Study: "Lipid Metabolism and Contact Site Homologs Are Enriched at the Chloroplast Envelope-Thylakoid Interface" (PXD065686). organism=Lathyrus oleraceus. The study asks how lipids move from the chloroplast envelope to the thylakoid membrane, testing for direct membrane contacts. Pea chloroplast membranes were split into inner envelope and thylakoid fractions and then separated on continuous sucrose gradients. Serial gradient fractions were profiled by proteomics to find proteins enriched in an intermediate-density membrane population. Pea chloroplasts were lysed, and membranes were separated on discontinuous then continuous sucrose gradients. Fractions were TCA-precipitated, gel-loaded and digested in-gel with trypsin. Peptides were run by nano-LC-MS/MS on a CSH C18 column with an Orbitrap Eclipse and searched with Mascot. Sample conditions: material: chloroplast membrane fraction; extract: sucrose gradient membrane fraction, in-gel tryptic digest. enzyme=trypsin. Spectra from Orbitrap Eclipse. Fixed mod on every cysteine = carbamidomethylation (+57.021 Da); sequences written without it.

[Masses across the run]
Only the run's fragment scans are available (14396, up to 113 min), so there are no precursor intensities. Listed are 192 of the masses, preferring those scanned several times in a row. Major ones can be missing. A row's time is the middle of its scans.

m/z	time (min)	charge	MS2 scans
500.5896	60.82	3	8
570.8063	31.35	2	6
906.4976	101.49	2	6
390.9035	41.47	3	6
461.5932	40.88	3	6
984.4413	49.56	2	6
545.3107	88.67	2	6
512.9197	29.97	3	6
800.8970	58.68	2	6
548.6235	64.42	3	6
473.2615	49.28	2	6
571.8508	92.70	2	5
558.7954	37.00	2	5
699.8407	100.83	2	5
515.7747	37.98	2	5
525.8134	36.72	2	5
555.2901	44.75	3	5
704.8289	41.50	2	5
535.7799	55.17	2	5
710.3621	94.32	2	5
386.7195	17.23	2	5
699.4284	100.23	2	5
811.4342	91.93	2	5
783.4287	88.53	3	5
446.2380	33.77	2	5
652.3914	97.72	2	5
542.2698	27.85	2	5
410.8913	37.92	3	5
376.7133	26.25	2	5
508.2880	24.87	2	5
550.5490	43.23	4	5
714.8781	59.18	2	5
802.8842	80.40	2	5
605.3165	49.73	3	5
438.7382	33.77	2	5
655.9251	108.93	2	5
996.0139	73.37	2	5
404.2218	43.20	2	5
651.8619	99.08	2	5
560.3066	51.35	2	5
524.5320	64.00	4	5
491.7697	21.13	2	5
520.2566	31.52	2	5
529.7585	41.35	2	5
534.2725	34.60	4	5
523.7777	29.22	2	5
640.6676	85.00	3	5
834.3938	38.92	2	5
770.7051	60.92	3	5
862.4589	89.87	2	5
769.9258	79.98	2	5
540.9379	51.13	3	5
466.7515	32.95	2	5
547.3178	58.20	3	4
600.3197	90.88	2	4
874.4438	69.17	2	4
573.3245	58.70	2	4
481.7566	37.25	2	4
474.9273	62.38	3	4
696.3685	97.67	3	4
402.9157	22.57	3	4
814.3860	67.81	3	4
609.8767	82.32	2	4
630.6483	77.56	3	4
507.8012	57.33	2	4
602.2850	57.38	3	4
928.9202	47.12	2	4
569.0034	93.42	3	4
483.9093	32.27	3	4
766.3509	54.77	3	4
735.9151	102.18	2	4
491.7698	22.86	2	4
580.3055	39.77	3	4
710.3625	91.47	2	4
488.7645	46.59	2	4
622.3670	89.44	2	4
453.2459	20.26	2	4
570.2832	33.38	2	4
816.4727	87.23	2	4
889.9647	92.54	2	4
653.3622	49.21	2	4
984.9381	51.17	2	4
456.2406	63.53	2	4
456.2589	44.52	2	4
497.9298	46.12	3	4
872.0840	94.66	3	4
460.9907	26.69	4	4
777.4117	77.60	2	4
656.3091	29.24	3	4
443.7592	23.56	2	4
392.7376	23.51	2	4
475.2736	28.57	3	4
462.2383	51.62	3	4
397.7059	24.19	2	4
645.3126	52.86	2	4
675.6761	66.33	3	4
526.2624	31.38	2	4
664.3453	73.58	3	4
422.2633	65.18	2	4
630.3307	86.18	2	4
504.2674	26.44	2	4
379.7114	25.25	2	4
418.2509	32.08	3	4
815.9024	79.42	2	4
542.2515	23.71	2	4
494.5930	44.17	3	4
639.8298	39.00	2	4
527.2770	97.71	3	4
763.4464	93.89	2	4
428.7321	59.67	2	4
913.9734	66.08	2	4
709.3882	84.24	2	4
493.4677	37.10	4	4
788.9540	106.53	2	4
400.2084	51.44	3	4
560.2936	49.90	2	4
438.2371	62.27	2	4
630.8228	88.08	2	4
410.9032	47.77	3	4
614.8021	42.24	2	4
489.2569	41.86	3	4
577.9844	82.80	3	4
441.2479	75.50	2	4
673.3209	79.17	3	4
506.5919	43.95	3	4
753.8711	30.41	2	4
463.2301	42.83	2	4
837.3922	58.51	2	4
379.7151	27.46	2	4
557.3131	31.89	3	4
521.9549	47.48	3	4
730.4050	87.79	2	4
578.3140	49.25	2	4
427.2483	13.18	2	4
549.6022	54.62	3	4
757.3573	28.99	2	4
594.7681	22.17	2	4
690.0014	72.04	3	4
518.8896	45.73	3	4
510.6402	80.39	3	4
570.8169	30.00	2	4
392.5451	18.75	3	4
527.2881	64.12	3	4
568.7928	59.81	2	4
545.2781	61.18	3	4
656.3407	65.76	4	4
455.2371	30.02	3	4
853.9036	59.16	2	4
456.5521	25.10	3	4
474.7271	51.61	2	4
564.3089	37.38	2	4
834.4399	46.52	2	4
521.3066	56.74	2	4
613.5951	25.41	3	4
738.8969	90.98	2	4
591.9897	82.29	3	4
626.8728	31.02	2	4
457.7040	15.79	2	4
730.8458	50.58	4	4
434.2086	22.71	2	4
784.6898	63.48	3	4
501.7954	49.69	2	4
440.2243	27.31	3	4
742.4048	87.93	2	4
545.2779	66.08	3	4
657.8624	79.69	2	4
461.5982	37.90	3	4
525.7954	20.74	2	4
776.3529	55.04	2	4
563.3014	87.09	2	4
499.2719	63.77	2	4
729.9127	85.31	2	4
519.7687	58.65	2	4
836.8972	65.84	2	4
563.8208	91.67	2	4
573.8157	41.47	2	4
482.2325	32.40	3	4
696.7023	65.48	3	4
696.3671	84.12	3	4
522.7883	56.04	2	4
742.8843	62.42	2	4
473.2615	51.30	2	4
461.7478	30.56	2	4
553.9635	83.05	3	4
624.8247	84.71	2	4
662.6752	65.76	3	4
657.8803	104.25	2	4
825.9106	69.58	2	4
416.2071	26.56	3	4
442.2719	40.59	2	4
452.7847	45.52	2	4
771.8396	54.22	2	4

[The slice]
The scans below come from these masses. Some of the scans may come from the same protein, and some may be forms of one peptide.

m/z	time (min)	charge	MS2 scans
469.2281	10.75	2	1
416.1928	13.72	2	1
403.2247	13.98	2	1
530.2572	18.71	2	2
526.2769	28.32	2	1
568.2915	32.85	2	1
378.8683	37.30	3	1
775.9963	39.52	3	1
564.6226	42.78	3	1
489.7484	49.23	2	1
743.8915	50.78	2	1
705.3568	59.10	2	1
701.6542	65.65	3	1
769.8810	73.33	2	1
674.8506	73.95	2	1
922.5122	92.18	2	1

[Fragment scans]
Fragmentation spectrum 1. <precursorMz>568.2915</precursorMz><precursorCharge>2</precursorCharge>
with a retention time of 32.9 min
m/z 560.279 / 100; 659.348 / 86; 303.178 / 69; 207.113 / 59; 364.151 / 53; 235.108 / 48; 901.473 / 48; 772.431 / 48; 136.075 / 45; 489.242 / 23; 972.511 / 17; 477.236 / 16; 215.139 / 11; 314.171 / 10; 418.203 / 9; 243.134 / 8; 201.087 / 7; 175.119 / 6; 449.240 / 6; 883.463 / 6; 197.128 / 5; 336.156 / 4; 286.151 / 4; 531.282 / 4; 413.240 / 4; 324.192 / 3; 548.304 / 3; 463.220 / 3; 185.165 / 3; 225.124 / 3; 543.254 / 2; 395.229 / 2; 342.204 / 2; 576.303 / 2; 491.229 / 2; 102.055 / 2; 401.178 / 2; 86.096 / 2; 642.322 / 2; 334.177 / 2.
Peaks accounted for: immonium L/I = 86.096, immonium E = 102.055, immonium Y = 136.075, y1 = 175.119, int(AE) = 201.087, a2 = 207.113, int(EL-CO) = 215.139, int(EL-H2O) = 225.124, b2 = 235.108, int(EL) = 243.134, y2-NH3 = 286.151, y2 = 303.178, int(AEL) = 314.171, int(ELV-H2O) = 324.192, a3 = 336.156, int(ELV) = 342.204, b3 = 364.151, y3-NH3 = 401.178, int(AELV) = 413.240, y3 = 418.203, a4 = 449.240, b4 = 477.236, y4 = 489.242, y5-NH3 = 543.254, a5 = 548.304, y5 = 560.279, b5 = 576.303, y6-NH3 = 642.322, y6 = 659.348, y7 = 772.431, y8-H2O = 883.463, y8 = 901.473, y9 = 972.511
Peptide call: YAELVAADQR (99%)
Protein: Peptidase S49 domain-containing protein (KIW84_010733, A0A9D4YPC1)

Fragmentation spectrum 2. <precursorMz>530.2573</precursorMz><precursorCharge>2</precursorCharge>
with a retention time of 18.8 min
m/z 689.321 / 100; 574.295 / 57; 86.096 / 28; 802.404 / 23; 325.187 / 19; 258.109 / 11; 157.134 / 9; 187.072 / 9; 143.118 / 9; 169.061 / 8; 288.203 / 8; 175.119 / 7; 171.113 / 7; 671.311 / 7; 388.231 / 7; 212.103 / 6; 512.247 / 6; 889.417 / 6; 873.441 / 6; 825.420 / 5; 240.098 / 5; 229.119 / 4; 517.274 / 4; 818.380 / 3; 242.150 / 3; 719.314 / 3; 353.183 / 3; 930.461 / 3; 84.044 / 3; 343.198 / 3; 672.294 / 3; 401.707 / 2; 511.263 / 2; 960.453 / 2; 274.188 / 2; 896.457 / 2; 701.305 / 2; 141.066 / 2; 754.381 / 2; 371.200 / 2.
Peaks accounted for: immonium E-H2O = 84.044, immonium L/I = 86.096, b2-H2O = 169.061, y1 = 175.119, b2 = 187.072, int(ID) = 229.119, b3-H2O = 240.098, int(GAI) = 242.150, b3 = 258.109, y2 = 274.188, b4-H2O = 353.183, y3-NH3 = 371.200, y3 = 388.231, y7 2+ = 401.707, y4 = 517.274, y5 = 574.295, y6-H2O = 671.311, y6 = 689.321, y7 = 802.404, y8 = 873.441, y9 = 930.461
Peptide call: EGAIDGENVR (99%)
Protein: Peptidase S49 domain-containing protein (KIW84_010733, A0A9D4YPC1)

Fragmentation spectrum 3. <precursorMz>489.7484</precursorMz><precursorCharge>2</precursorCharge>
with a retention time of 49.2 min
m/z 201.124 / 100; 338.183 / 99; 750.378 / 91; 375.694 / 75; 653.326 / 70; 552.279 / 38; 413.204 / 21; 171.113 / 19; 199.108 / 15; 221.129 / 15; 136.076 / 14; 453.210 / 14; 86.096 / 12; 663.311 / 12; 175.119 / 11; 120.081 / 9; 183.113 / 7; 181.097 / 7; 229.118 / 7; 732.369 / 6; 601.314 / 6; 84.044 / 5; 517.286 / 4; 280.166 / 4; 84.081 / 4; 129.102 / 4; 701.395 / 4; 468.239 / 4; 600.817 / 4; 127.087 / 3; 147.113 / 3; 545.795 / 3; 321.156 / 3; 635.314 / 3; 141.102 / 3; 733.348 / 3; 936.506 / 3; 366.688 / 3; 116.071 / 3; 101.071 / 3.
Peaks accounted for: immonium L/I = 86.096, immonium Y = 136.076, int(PT-CO) = 171.113, y1 = 175.119, int(PT-H2O) = 181.097, int(PT) = 199.108, a2 = 201.124, b2 = 229.118, y2-NH3 = 321.156, y2 = 338.183, y6-H2O 2+ = 366.688, y6 2+ = 375.694, int(PTVD) = 413.204, y3 = 453.210, y4 = 552.279, y5-H2O = 635.314, y5 = 653.326, y6-H2O = 732.369, y6-NH3 = 733.348, y6 = 750.378
Peptide call: DLPTVDYR (99%)
Protein: Peptidase S49 domain-containing protein (KIW84_010733, A0A9D4YPC1)

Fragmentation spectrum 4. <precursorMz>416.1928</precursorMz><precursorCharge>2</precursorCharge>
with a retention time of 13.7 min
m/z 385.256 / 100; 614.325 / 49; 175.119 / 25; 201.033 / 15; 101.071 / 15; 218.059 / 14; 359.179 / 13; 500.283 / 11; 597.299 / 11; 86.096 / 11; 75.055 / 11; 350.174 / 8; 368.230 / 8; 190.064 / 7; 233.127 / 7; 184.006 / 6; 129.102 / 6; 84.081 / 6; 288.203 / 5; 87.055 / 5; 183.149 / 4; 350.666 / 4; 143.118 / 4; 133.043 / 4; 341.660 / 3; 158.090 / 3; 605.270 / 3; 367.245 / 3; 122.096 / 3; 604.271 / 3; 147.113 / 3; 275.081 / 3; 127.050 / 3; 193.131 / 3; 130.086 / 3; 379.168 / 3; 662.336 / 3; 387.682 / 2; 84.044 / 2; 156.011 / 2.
Peaks accounted for: immonium L/I = 86.096, immonium N = 87.055, immonium C(cam) = 133.043, y1-NH3 = 158.090, y1 = 175.119, a2 = 190.064, b2 = 218.059, int(CN) = 275.081, y2 = 288.203, y3-H2O = 367.245, y3-NH3 = 368.230, y6-NH3 2+ = 379.168, y3 = 385.256, y6 2+ = 387.682, y4 = 500.283, y5-NH3 = 597.299, y5 = 614.325
Peptide call: GCNDPIR (99%)
Protein: peptide-methionine (S)-S-oxide reductase (KIW84_020300, A0A9D4Y6R3)

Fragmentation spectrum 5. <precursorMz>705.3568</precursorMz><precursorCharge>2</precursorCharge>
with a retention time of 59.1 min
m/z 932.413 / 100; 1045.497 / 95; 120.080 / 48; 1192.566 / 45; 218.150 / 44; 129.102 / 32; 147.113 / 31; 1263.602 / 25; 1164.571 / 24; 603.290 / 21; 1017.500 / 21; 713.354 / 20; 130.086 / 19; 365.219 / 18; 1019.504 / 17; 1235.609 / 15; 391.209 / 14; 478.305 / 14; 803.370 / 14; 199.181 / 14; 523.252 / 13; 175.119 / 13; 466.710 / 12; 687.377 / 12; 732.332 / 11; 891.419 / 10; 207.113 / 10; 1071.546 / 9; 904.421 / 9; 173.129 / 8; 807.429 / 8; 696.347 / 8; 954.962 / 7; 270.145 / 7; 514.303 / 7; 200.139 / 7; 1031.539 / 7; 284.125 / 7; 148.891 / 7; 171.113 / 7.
Peaks accounted for: immonium F = 120.080, y1-H2O = 129.102, y1-NH3 = 130.086, y1 = 147.113, y2-H2O = 200.139, a2 = 207.113, y2 = 218.150, y3 = 365.219, b3 = 391.209, b8 2+ = 466.710, y4 = 478.305, b9 2+ = 523.252, b5 = 603.290, precursor-H2O 2+ = 696.347, b6 = 732.332, b7 = 803.370, y7 = 807.429, a8 = 904.421, b8 = 932.413, a9 = 1017.500, y9 = 1019.504, b9 = 1045.497, a10 = 1164.571, b10 = 1192.566, a11 = 1235.609, b11 = 1263.602
Peptide call: SFRPDEAELFAK (99%)
Protein: Peptidase S49 domain-containing protein (KIW84_010733, A0A9D4YPC1)

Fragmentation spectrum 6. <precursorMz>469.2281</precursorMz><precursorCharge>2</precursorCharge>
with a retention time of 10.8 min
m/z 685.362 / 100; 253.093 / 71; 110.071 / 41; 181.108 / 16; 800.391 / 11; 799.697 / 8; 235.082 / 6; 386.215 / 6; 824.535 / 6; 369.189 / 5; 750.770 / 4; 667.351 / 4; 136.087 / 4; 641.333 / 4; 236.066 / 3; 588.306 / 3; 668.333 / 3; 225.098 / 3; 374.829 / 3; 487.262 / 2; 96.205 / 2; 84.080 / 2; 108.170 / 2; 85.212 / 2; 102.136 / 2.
Peaks accounted for: immonium H = 110.071, a2 = 225.098, b2-H2O = 235.082, b2 = 253.093, y3-NH3 = 369.189, y3 = 386.215, y4 = 487.262, y5 = 588.306, y6-H2O = 667.351, y6-NH3 = 668.333, y6 = 685.362, y7 = 800.391
Peptide call: HDPTTPNR (99%)
Protein: peptide-methionine (S)-S-oxide reductase (KIW84_020300, A0A9D4Y6R3)

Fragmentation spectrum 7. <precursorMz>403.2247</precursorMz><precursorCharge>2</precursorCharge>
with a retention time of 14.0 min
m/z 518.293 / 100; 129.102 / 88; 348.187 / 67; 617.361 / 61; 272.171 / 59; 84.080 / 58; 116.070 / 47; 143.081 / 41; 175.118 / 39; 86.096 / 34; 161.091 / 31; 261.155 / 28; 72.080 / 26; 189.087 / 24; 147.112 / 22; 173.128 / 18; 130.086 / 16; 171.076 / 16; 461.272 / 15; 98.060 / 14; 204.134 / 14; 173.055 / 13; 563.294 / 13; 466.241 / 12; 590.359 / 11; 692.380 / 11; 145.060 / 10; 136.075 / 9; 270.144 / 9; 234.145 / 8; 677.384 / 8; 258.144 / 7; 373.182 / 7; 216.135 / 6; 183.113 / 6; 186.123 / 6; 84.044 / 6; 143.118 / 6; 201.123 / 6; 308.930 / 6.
Peaks accounted for: immonium V = 72.080, immonium K-NH3 = 84.080, immonium L/I = 86.096, y1-H2O = 129.102, y1-NH3 = 130.086, int(SG) = 145.060, y1 = 147.112, a2 = 161.091, b2-H2O = 171.076, int(TV-CO) = 173.128, int(TV-H2O) = 183.113, y2-H2O = 186.123, b2 = 189.087, int(TV) = 201.123, y2 = 204.134, int(TVG) = 258.144, y3 = 261.155, b3-H2O = 270.144, y4 = 348.187, y5 = 461.272, y6 = 518.293, y7 = 617.361
Peptide call: STVGISGGK (99%)
Protein: Peptidase S49 domain-containing protein (KIW84_010733, A0A9D4YPC1)

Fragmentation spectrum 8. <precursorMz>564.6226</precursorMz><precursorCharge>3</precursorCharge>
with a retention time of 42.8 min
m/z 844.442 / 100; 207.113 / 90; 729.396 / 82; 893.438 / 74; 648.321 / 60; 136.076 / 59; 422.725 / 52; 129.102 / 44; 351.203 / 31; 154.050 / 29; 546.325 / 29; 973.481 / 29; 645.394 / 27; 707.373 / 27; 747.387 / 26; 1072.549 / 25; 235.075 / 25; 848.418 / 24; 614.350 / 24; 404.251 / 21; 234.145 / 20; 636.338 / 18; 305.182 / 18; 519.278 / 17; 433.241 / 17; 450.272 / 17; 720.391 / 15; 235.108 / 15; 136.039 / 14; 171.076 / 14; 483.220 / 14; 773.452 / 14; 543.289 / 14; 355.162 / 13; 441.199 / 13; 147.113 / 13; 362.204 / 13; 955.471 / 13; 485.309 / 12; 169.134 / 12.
Peaks accounted for: y1-H2O = 129.102, y1 = 147.113, b2-CH4SO = 171.076, y2 = 234.145, b2 = 235.075, y3 = 305.182, y4 = 404.251, y8 2+ = 422.725, int(PVED) = 441.199, y5 = 519.278, precursor-CH4SO 3+ = 543.289, y6 = 648.321, y14-H2O 2+ = 720.391, y14 2+ = 729.396, y7 = 747.387, y8 = 844.442, b8 = 848.418, y9-H2O = 955.471, y9 = 973.481, y10 = 1072.549
Peptide call: SM(+15.99)SGLKVEPVEDVASK (99%)
Protein: RCK N-terminal domain-containing protein (KIW84_063574, A0A9D4W978)

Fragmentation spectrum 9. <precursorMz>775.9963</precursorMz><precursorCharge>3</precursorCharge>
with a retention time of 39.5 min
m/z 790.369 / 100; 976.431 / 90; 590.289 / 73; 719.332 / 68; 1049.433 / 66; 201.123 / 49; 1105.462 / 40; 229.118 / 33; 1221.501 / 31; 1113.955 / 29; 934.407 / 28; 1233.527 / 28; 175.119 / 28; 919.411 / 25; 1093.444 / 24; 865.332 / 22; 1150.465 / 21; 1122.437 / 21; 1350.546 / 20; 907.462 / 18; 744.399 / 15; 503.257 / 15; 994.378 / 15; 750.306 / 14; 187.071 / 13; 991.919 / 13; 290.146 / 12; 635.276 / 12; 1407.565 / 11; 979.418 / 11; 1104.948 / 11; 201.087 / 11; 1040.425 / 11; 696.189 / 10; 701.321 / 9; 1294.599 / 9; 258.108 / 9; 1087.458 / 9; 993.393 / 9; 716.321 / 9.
Peaks accounted for: none made
Peptide call: no confident match
Part of the spectrum fits: VEDDTRFDNGAEGEAESNVDR/3 at m/z 775.67, with y1 = 175.119, b2 = 229.118, y2 = 290.146, y4 = 503.257, y5 = 590.289, b6 = 716.321, y6 = 719.332, y7 = 790.369, y8 = 919.411, y9 = 976.431, y12 = 1233.527

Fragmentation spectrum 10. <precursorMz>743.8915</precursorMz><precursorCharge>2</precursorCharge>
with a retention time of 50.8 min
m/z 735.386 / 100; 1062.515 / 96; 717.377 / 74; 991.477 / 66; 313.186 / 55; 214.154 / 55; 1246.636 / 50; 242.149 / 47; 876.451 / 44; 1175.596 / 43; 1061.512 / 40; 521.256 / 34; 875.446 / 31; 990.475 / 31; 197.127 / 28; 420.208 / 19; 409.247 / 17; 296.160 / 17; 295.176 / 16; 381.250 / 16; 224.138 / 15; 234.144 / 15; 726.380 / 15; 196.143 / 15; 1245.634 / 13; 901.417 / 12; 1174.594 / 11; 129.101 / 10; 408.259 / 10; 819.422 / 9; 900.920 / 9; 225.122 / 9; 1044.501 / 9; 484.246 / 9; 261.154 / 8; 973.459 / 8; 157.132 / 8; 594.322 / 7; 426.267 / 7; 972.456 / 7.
Peaks accounted for: y1-H2O = 129.101, int(PV) = 197.127, a2 = 214.154, b2-H2O = 224.138, b2-NH3 = 225.122, y2 = 234.144, b2 = 242.149, b3-H2O = 295.176, b3-NH3 = 296.160, b3 = 313.186, b4-H2O = 408.259, b4-NH3 = 409.247, y4 = 420.208, b4 = 426.267, y5 = 521.256, b6-H2O = 594.322, y7 = 717.377, precursor-NH3 2+ = 735.386, y9 = 875.446, y10-H2O = 972.456, y10-NH3 = 973.459, y10 = 990.475, y11 = 1061.512, y12 = 1174.594, y13 = 1245.634
Peptide call: QLALADGTPVTGESK (99%)
Protein: Acyl carrier protein (KIW84_015040, A0A9D5BPF8)

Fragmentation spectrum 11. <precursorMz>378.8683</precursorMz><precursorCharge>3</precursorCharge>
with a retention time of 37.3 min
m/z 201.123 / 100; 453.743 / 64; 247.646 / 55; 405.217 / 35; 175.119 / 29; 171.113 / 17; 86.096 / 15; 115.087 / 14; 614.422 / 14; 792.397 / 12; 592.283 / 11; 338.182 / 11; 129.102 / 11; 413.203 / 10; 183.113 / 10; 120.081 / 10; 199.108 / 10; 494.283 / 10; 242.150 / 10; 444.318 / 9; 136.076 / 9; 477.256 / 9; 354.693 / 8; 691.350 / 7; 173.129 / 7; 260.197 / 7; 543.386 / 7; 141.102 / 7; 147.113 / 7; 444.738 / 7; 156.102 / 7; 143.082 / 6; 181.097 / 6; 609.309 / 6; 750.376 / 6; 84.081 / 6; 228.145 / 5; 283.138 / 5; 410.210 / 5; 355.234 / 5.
Relative to scan 3, the neutral mass is about 156.10 Da heavier. Shared peaks include that scan's y1. Moved by the same mass, divided by the ion's charge: scan 3's y2 to 494.283 (y3 here), y3 to 609.309 (y4 here), y6 2+ to 453.743 (y7 2+ here).
Peaks accounted for: immonium L/I = 86.096, immonium Y = 136.076, int(PT-CO) = 171.113, y1 = 175.119, int(PT-H2O) = 181.097, int(PT) = 199.108, a2 = 201.123, y3 2+ = 247.646, y5 2+ = 354.693, y6 2+ = 405.217, int(PTVD) = 413.203, y7-H2O 2+ = 444.738, y7 2+ = 453.743, y3-NH3 = 477.256, y3 = 494.283, y4-NH3 = 592.283, y4 = 609.309, y5-NH3 = 691.350, y6-NH3 = 792.397
Peptide call: DLPTVDYRR (99%)
Protein: Peptidase S49 domain-containing protein (KIW84_010733, A0A9D4YPC1)

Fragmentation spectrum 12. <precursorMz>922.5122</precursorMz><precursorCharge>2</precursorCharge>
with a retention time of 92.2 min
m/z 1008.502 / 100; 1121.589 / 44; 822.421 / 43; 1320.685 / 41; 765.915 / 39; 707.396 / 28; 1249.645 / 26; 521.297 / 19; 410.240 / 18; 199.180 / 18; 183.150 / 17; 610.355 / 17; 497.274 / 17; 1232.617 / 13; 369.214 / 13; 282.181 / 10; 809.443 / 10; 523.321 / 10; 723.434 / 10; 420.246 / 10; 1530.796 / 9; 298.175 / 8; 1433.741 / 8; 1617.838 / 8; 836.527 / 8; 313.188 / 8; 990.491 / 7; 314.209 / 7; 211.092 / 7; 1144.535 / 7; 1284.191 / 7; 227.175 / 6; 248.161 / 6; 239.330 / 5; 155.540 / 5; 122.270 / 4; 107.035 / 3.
Peaks accounted for: a2 = 199.180, b2 = 227.175, y2 = 248.161, int(PIA) = 282.181, int(ISP) = 298.175, int(IAQ) = 313.188, b3 = 314.209, int(SPIA) = 369.214, int(PIAQ) = 410.240, y4 = 420.246, y5 = 521.297, int(PIAQI) = 523.321, y7 = 707.396, b7 = 723.434, y14 2+ = 765.915, y8 = 822.421, b8 = 836.527, y9-H2O = 990.491, y9 = 1008.502, y10 = 1121.589, y11-NH3 = 1232.617, y11 = 1249.645, y12 = 1320.685, y15 = 1617.838
Peptide call: IISPIAQIWN(+0.98)SVTTATK (99%)
Protein: Uncharacterized protein (KIW84_071551, A0A9D4ZTV3)

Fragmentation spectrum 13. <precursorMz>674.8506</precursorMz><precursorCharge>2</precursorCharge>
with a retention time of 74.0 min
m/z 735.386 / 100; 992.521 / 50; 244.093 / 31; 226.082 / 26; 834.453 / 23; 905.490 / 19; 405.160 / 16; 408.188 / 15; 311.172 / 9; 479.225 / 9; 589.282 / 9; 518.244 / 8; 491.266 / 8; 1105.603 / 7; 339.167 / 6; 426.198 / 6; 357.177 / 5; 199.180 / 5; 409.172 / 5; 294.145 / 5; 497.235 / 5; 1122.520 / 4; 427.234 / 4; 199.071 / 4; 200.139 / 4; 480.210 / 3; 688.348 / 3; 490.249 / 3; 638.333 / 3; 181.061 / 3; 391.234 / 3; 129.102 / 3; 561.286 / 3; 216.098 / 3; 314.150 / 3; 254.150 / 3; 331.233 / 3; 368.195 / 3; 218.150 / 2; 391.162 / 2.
Peaks accounted for: y1-H2O = 129.102, y2-H2O = 200.139, a2 = 216.098, y2 = 218.150, b2-H2O = 226.082, b2 = 244.093, y3 = 331.233, b3-H2O = 339.167, b3 = 357.177, y6 2+ = 368.195, int(PFC) = 405.160, b4-H2O = 426.198, y4 = 491.266, b5-H2O = 497.235, int(PFCI) = 518.244, int(PFCIA) = 589.282, y5 = 638.333, y6 = 735.386, y7 = 834.453, y8 = 905.490, y9 = 992.521, y10 = 1105.603
Peptide call: ENISAVPFCIAK (99%)
Protein: Cadmium/zinc-transporting ATPase hma1 (KIW84_042571, A0A9D4XBI5)

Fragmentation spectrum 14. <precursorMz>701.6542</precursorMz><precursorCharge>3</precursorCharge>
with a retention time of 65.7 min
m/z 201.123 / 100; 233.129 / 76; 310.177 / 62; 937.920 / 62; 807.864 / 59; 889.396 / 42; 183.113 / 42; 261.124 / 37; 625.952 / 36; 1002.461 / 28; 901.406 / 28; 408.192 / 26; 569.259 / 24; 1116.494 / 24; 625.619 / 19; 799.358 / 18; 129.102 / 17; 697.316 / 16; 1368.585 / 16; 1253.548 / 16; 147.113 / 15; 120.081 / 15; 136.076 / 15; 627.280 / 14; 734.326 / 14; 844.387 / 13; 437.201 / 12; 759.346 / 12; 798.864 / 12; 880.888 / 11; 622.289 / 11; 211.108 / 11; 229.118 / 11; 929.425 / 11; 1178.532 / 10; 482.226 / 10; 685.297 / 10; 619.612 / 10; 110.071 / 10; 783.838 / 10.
Peaks accounted for: immonium H = 110.071, immonium F = 120.081, y1-H2O = 129.102, immonium Y = 136.076, y1 = 147.113, a2 = 201.123, b2-H2O = 211.108, b2 = 229.118, int(PY-CO) = 233.129, int(PY) = 261.124, y2 = 310.177, int(PYF) = 408.192, y4 = 482.226, y5 = 569.259, int(PYFVD) = 622.289, y16 3+ = 625.619, y16 3+ 13C = 625.952, y11 2+ = 627.280, y6 = 697.316, y13 2+ = 734.326, b13-NH3 2+ = 759.346, y14-H2O 2+ = 798.864, y14-NH3 2+ = 799.358, y14 2+ = 807.864, y7 = 844.387, y15-NH3 2+ = 880.888, y15 2+ = 889.396, y8 = 901.406, y16 2+ = 937.920, y9 = 1002.461, y10 = 1116.494, y11 = 1253.548, y12 = 1368.585
Peptide call: EVPYFVDHNTGFQSGDYK (99%)
Protein: GST N-terminal domain-containing protein (KIW84_010029, A0A9D5B978)

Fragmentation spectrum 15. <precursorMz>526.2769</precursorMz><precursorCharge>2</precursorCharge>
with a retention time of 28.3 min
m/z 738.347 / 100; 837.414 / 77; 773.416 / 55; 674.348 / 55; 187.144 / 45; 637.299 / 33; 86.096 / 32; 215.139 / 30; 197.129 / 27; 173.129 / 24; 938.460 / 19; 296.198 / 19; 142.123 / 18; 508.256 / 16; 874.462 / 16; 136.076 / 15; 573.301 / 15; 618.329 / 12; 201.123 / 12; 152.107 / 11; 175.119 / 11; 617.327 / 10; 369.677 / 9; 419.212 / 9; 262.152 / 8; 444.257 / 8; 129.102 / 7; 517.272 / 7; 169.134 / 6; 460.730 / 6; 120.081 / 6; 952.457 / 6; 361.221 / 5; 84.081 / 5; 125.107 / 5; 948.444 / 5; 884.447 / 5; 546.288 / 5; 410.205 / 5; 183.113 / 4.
Peaks accounted for: immonium L/I = 86.096, int(TV-CO) = 173.129, y1 = 175.119, int(TV-H2O) = 183.113, a2 = 187.144, b2-H2O = 197.129, int(TV) = 201.123, b2 = 215.139, y2 = 262.152, b3-H2O = 296.198, y3 = 361.221, y6 2+ = 369.677, y7-H2O 2+ = 410.205, y7 2+ = 419.212, y4-CH4SO = 444.257, y8-H2O 2+ = 460.730, y4 = 508.256, precursor-H2O 2+ = 517.272, y5-CH4SO = 573.301, y5 = 637.299, y6-CH4SO = 674.348, y6 = 738.347, y7-CH4SO = 773.416, y7 = 837.414, y8-CH4SO = 874.462, y8 = 938.460
Peptide call: LTVTEM(+15.99)VSR (99%)
Protein: Uncharacterized protein (KIW84_073526, A0A9D4ZVQ1)

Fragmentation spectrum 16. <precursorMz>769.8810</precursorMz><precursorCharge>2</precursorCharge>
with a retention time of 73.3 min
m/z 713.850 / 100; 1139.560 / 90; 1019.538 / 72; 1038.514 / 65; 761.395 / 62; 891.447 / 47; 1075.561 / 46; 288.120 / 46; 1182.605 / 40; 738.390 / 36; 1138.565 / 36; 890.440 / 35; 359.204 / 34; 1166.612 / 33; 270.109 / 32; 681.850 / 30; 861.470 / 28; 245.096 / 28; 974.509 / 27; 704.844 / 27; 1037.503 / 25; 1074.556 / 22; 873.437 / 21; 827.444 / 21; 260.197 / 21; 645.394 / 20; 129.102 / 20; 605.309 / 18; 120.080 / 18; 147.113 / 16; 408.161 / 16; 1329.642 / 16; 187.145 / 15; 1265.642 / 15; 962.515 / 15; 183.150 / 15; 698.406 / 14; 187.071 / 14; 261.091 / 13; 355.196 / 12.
Peaks accounted for: immonium F = 120.080, b2 = 187.071, b3-H2O = 270.109, b3 = 288.120, y3 = 359.204, y5 = 605.309, y7 = 761.395, y8 = 890.440, y9 = 1037.503, y10-CH4SO = 1074.556, y10 = 1138.565
Peptide call: GETITFEGVM(+15.99)VPSR (99%)
Protein: Protein COFACTOR ASSEMBLY OF COMPLEX C SUBUNIT B ccb1 (KIW84_033119, A0A9D4Y0G2)

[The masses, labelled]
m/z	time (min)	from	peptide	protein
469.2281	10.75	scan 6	HDPTTPNR	peptide-methionine (S)-S-oxide reductase (A0A9D4Y6R3)
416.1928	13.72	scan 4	GCNDPIR	peptide-methionine (S)-S-oxide reductase (A0A9D4Y6R3)
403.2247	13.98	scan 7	STVGISGGK	Peptidase S49 domain-containing protein (A0A9D4YPC1)
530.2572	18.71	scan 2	EGAIDGENVR	Peptidase S49 domain-containing protein (A0A9D4YPC1)
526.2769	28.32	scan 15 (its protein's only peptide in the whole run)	LTVTEM(+15.99)VSR	Uncharacterized protein (A0A9D4ZVQ1) (rests on one peptide)
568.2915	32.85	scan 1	YAELVAADQR	Peptidase S49 domain-containing protein (A0A9D4YPC1)
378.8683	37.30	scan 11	DLPTVDYRR	Peptidase S49 domain-containing protein (A0A9D4YPC1)
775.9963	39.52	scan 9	unknown	-
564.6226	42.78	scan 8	SM(+15.99)SGLKVEPVEDVASK	RCK N-terminal domain-containing protein (A0A9D4W978)
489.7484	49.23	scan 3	DLPTVDYR	Peptidase S49 domain-containing protein (A0A9D4YPC1)
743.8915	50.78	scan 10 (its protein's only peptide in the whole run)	QLALADGTPVTGESK	Acyl carrier protein (A0A9D5BPF8) (rests on one peptide)
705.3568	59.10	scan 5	SFRPDEAELFAK	Peptidase S49 domain-containing protein (A0A9D4YPC1)
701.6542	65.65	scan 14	EVPYFVDHNTGFQSGDYK	GST N-terminal domain-containing protein (A0A9D5B978)
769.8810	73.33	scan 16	GETITFEGVM(+15.99)VPSR	Protein COFACTOR ASSEMBLY OF COMPLEX C SUBUNIT B ccb1 (A0A9D4Y0G2)
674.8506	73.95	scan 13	ENISAVPFCIAK	Cadmium/zinc-transporting ATPase hma1 (A0A9D4XBI5)
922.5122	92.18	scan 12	IISPIAQIWN(+0.98)SVTTATK	Uncharacterized protein (A0A9D4ZTV3)

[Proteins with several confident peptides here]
- Scans 1, 2, 3, 5, 7 and 11: 6 peptides of Peptidase S49 domain-containing protein (KIW84_010733, A0A9D4YPC1). These scans cover residues 80-89, 354-362, 369-377 and 515-536 of its 680 residues.
- Scans 4 and 6: 2 peptides of peptide-methionine (S)-S-oxide reductase (KIW84_020300, A0A9D4Y6R3). These scans cover residues 175-182 and 257-263 of its 266 residues.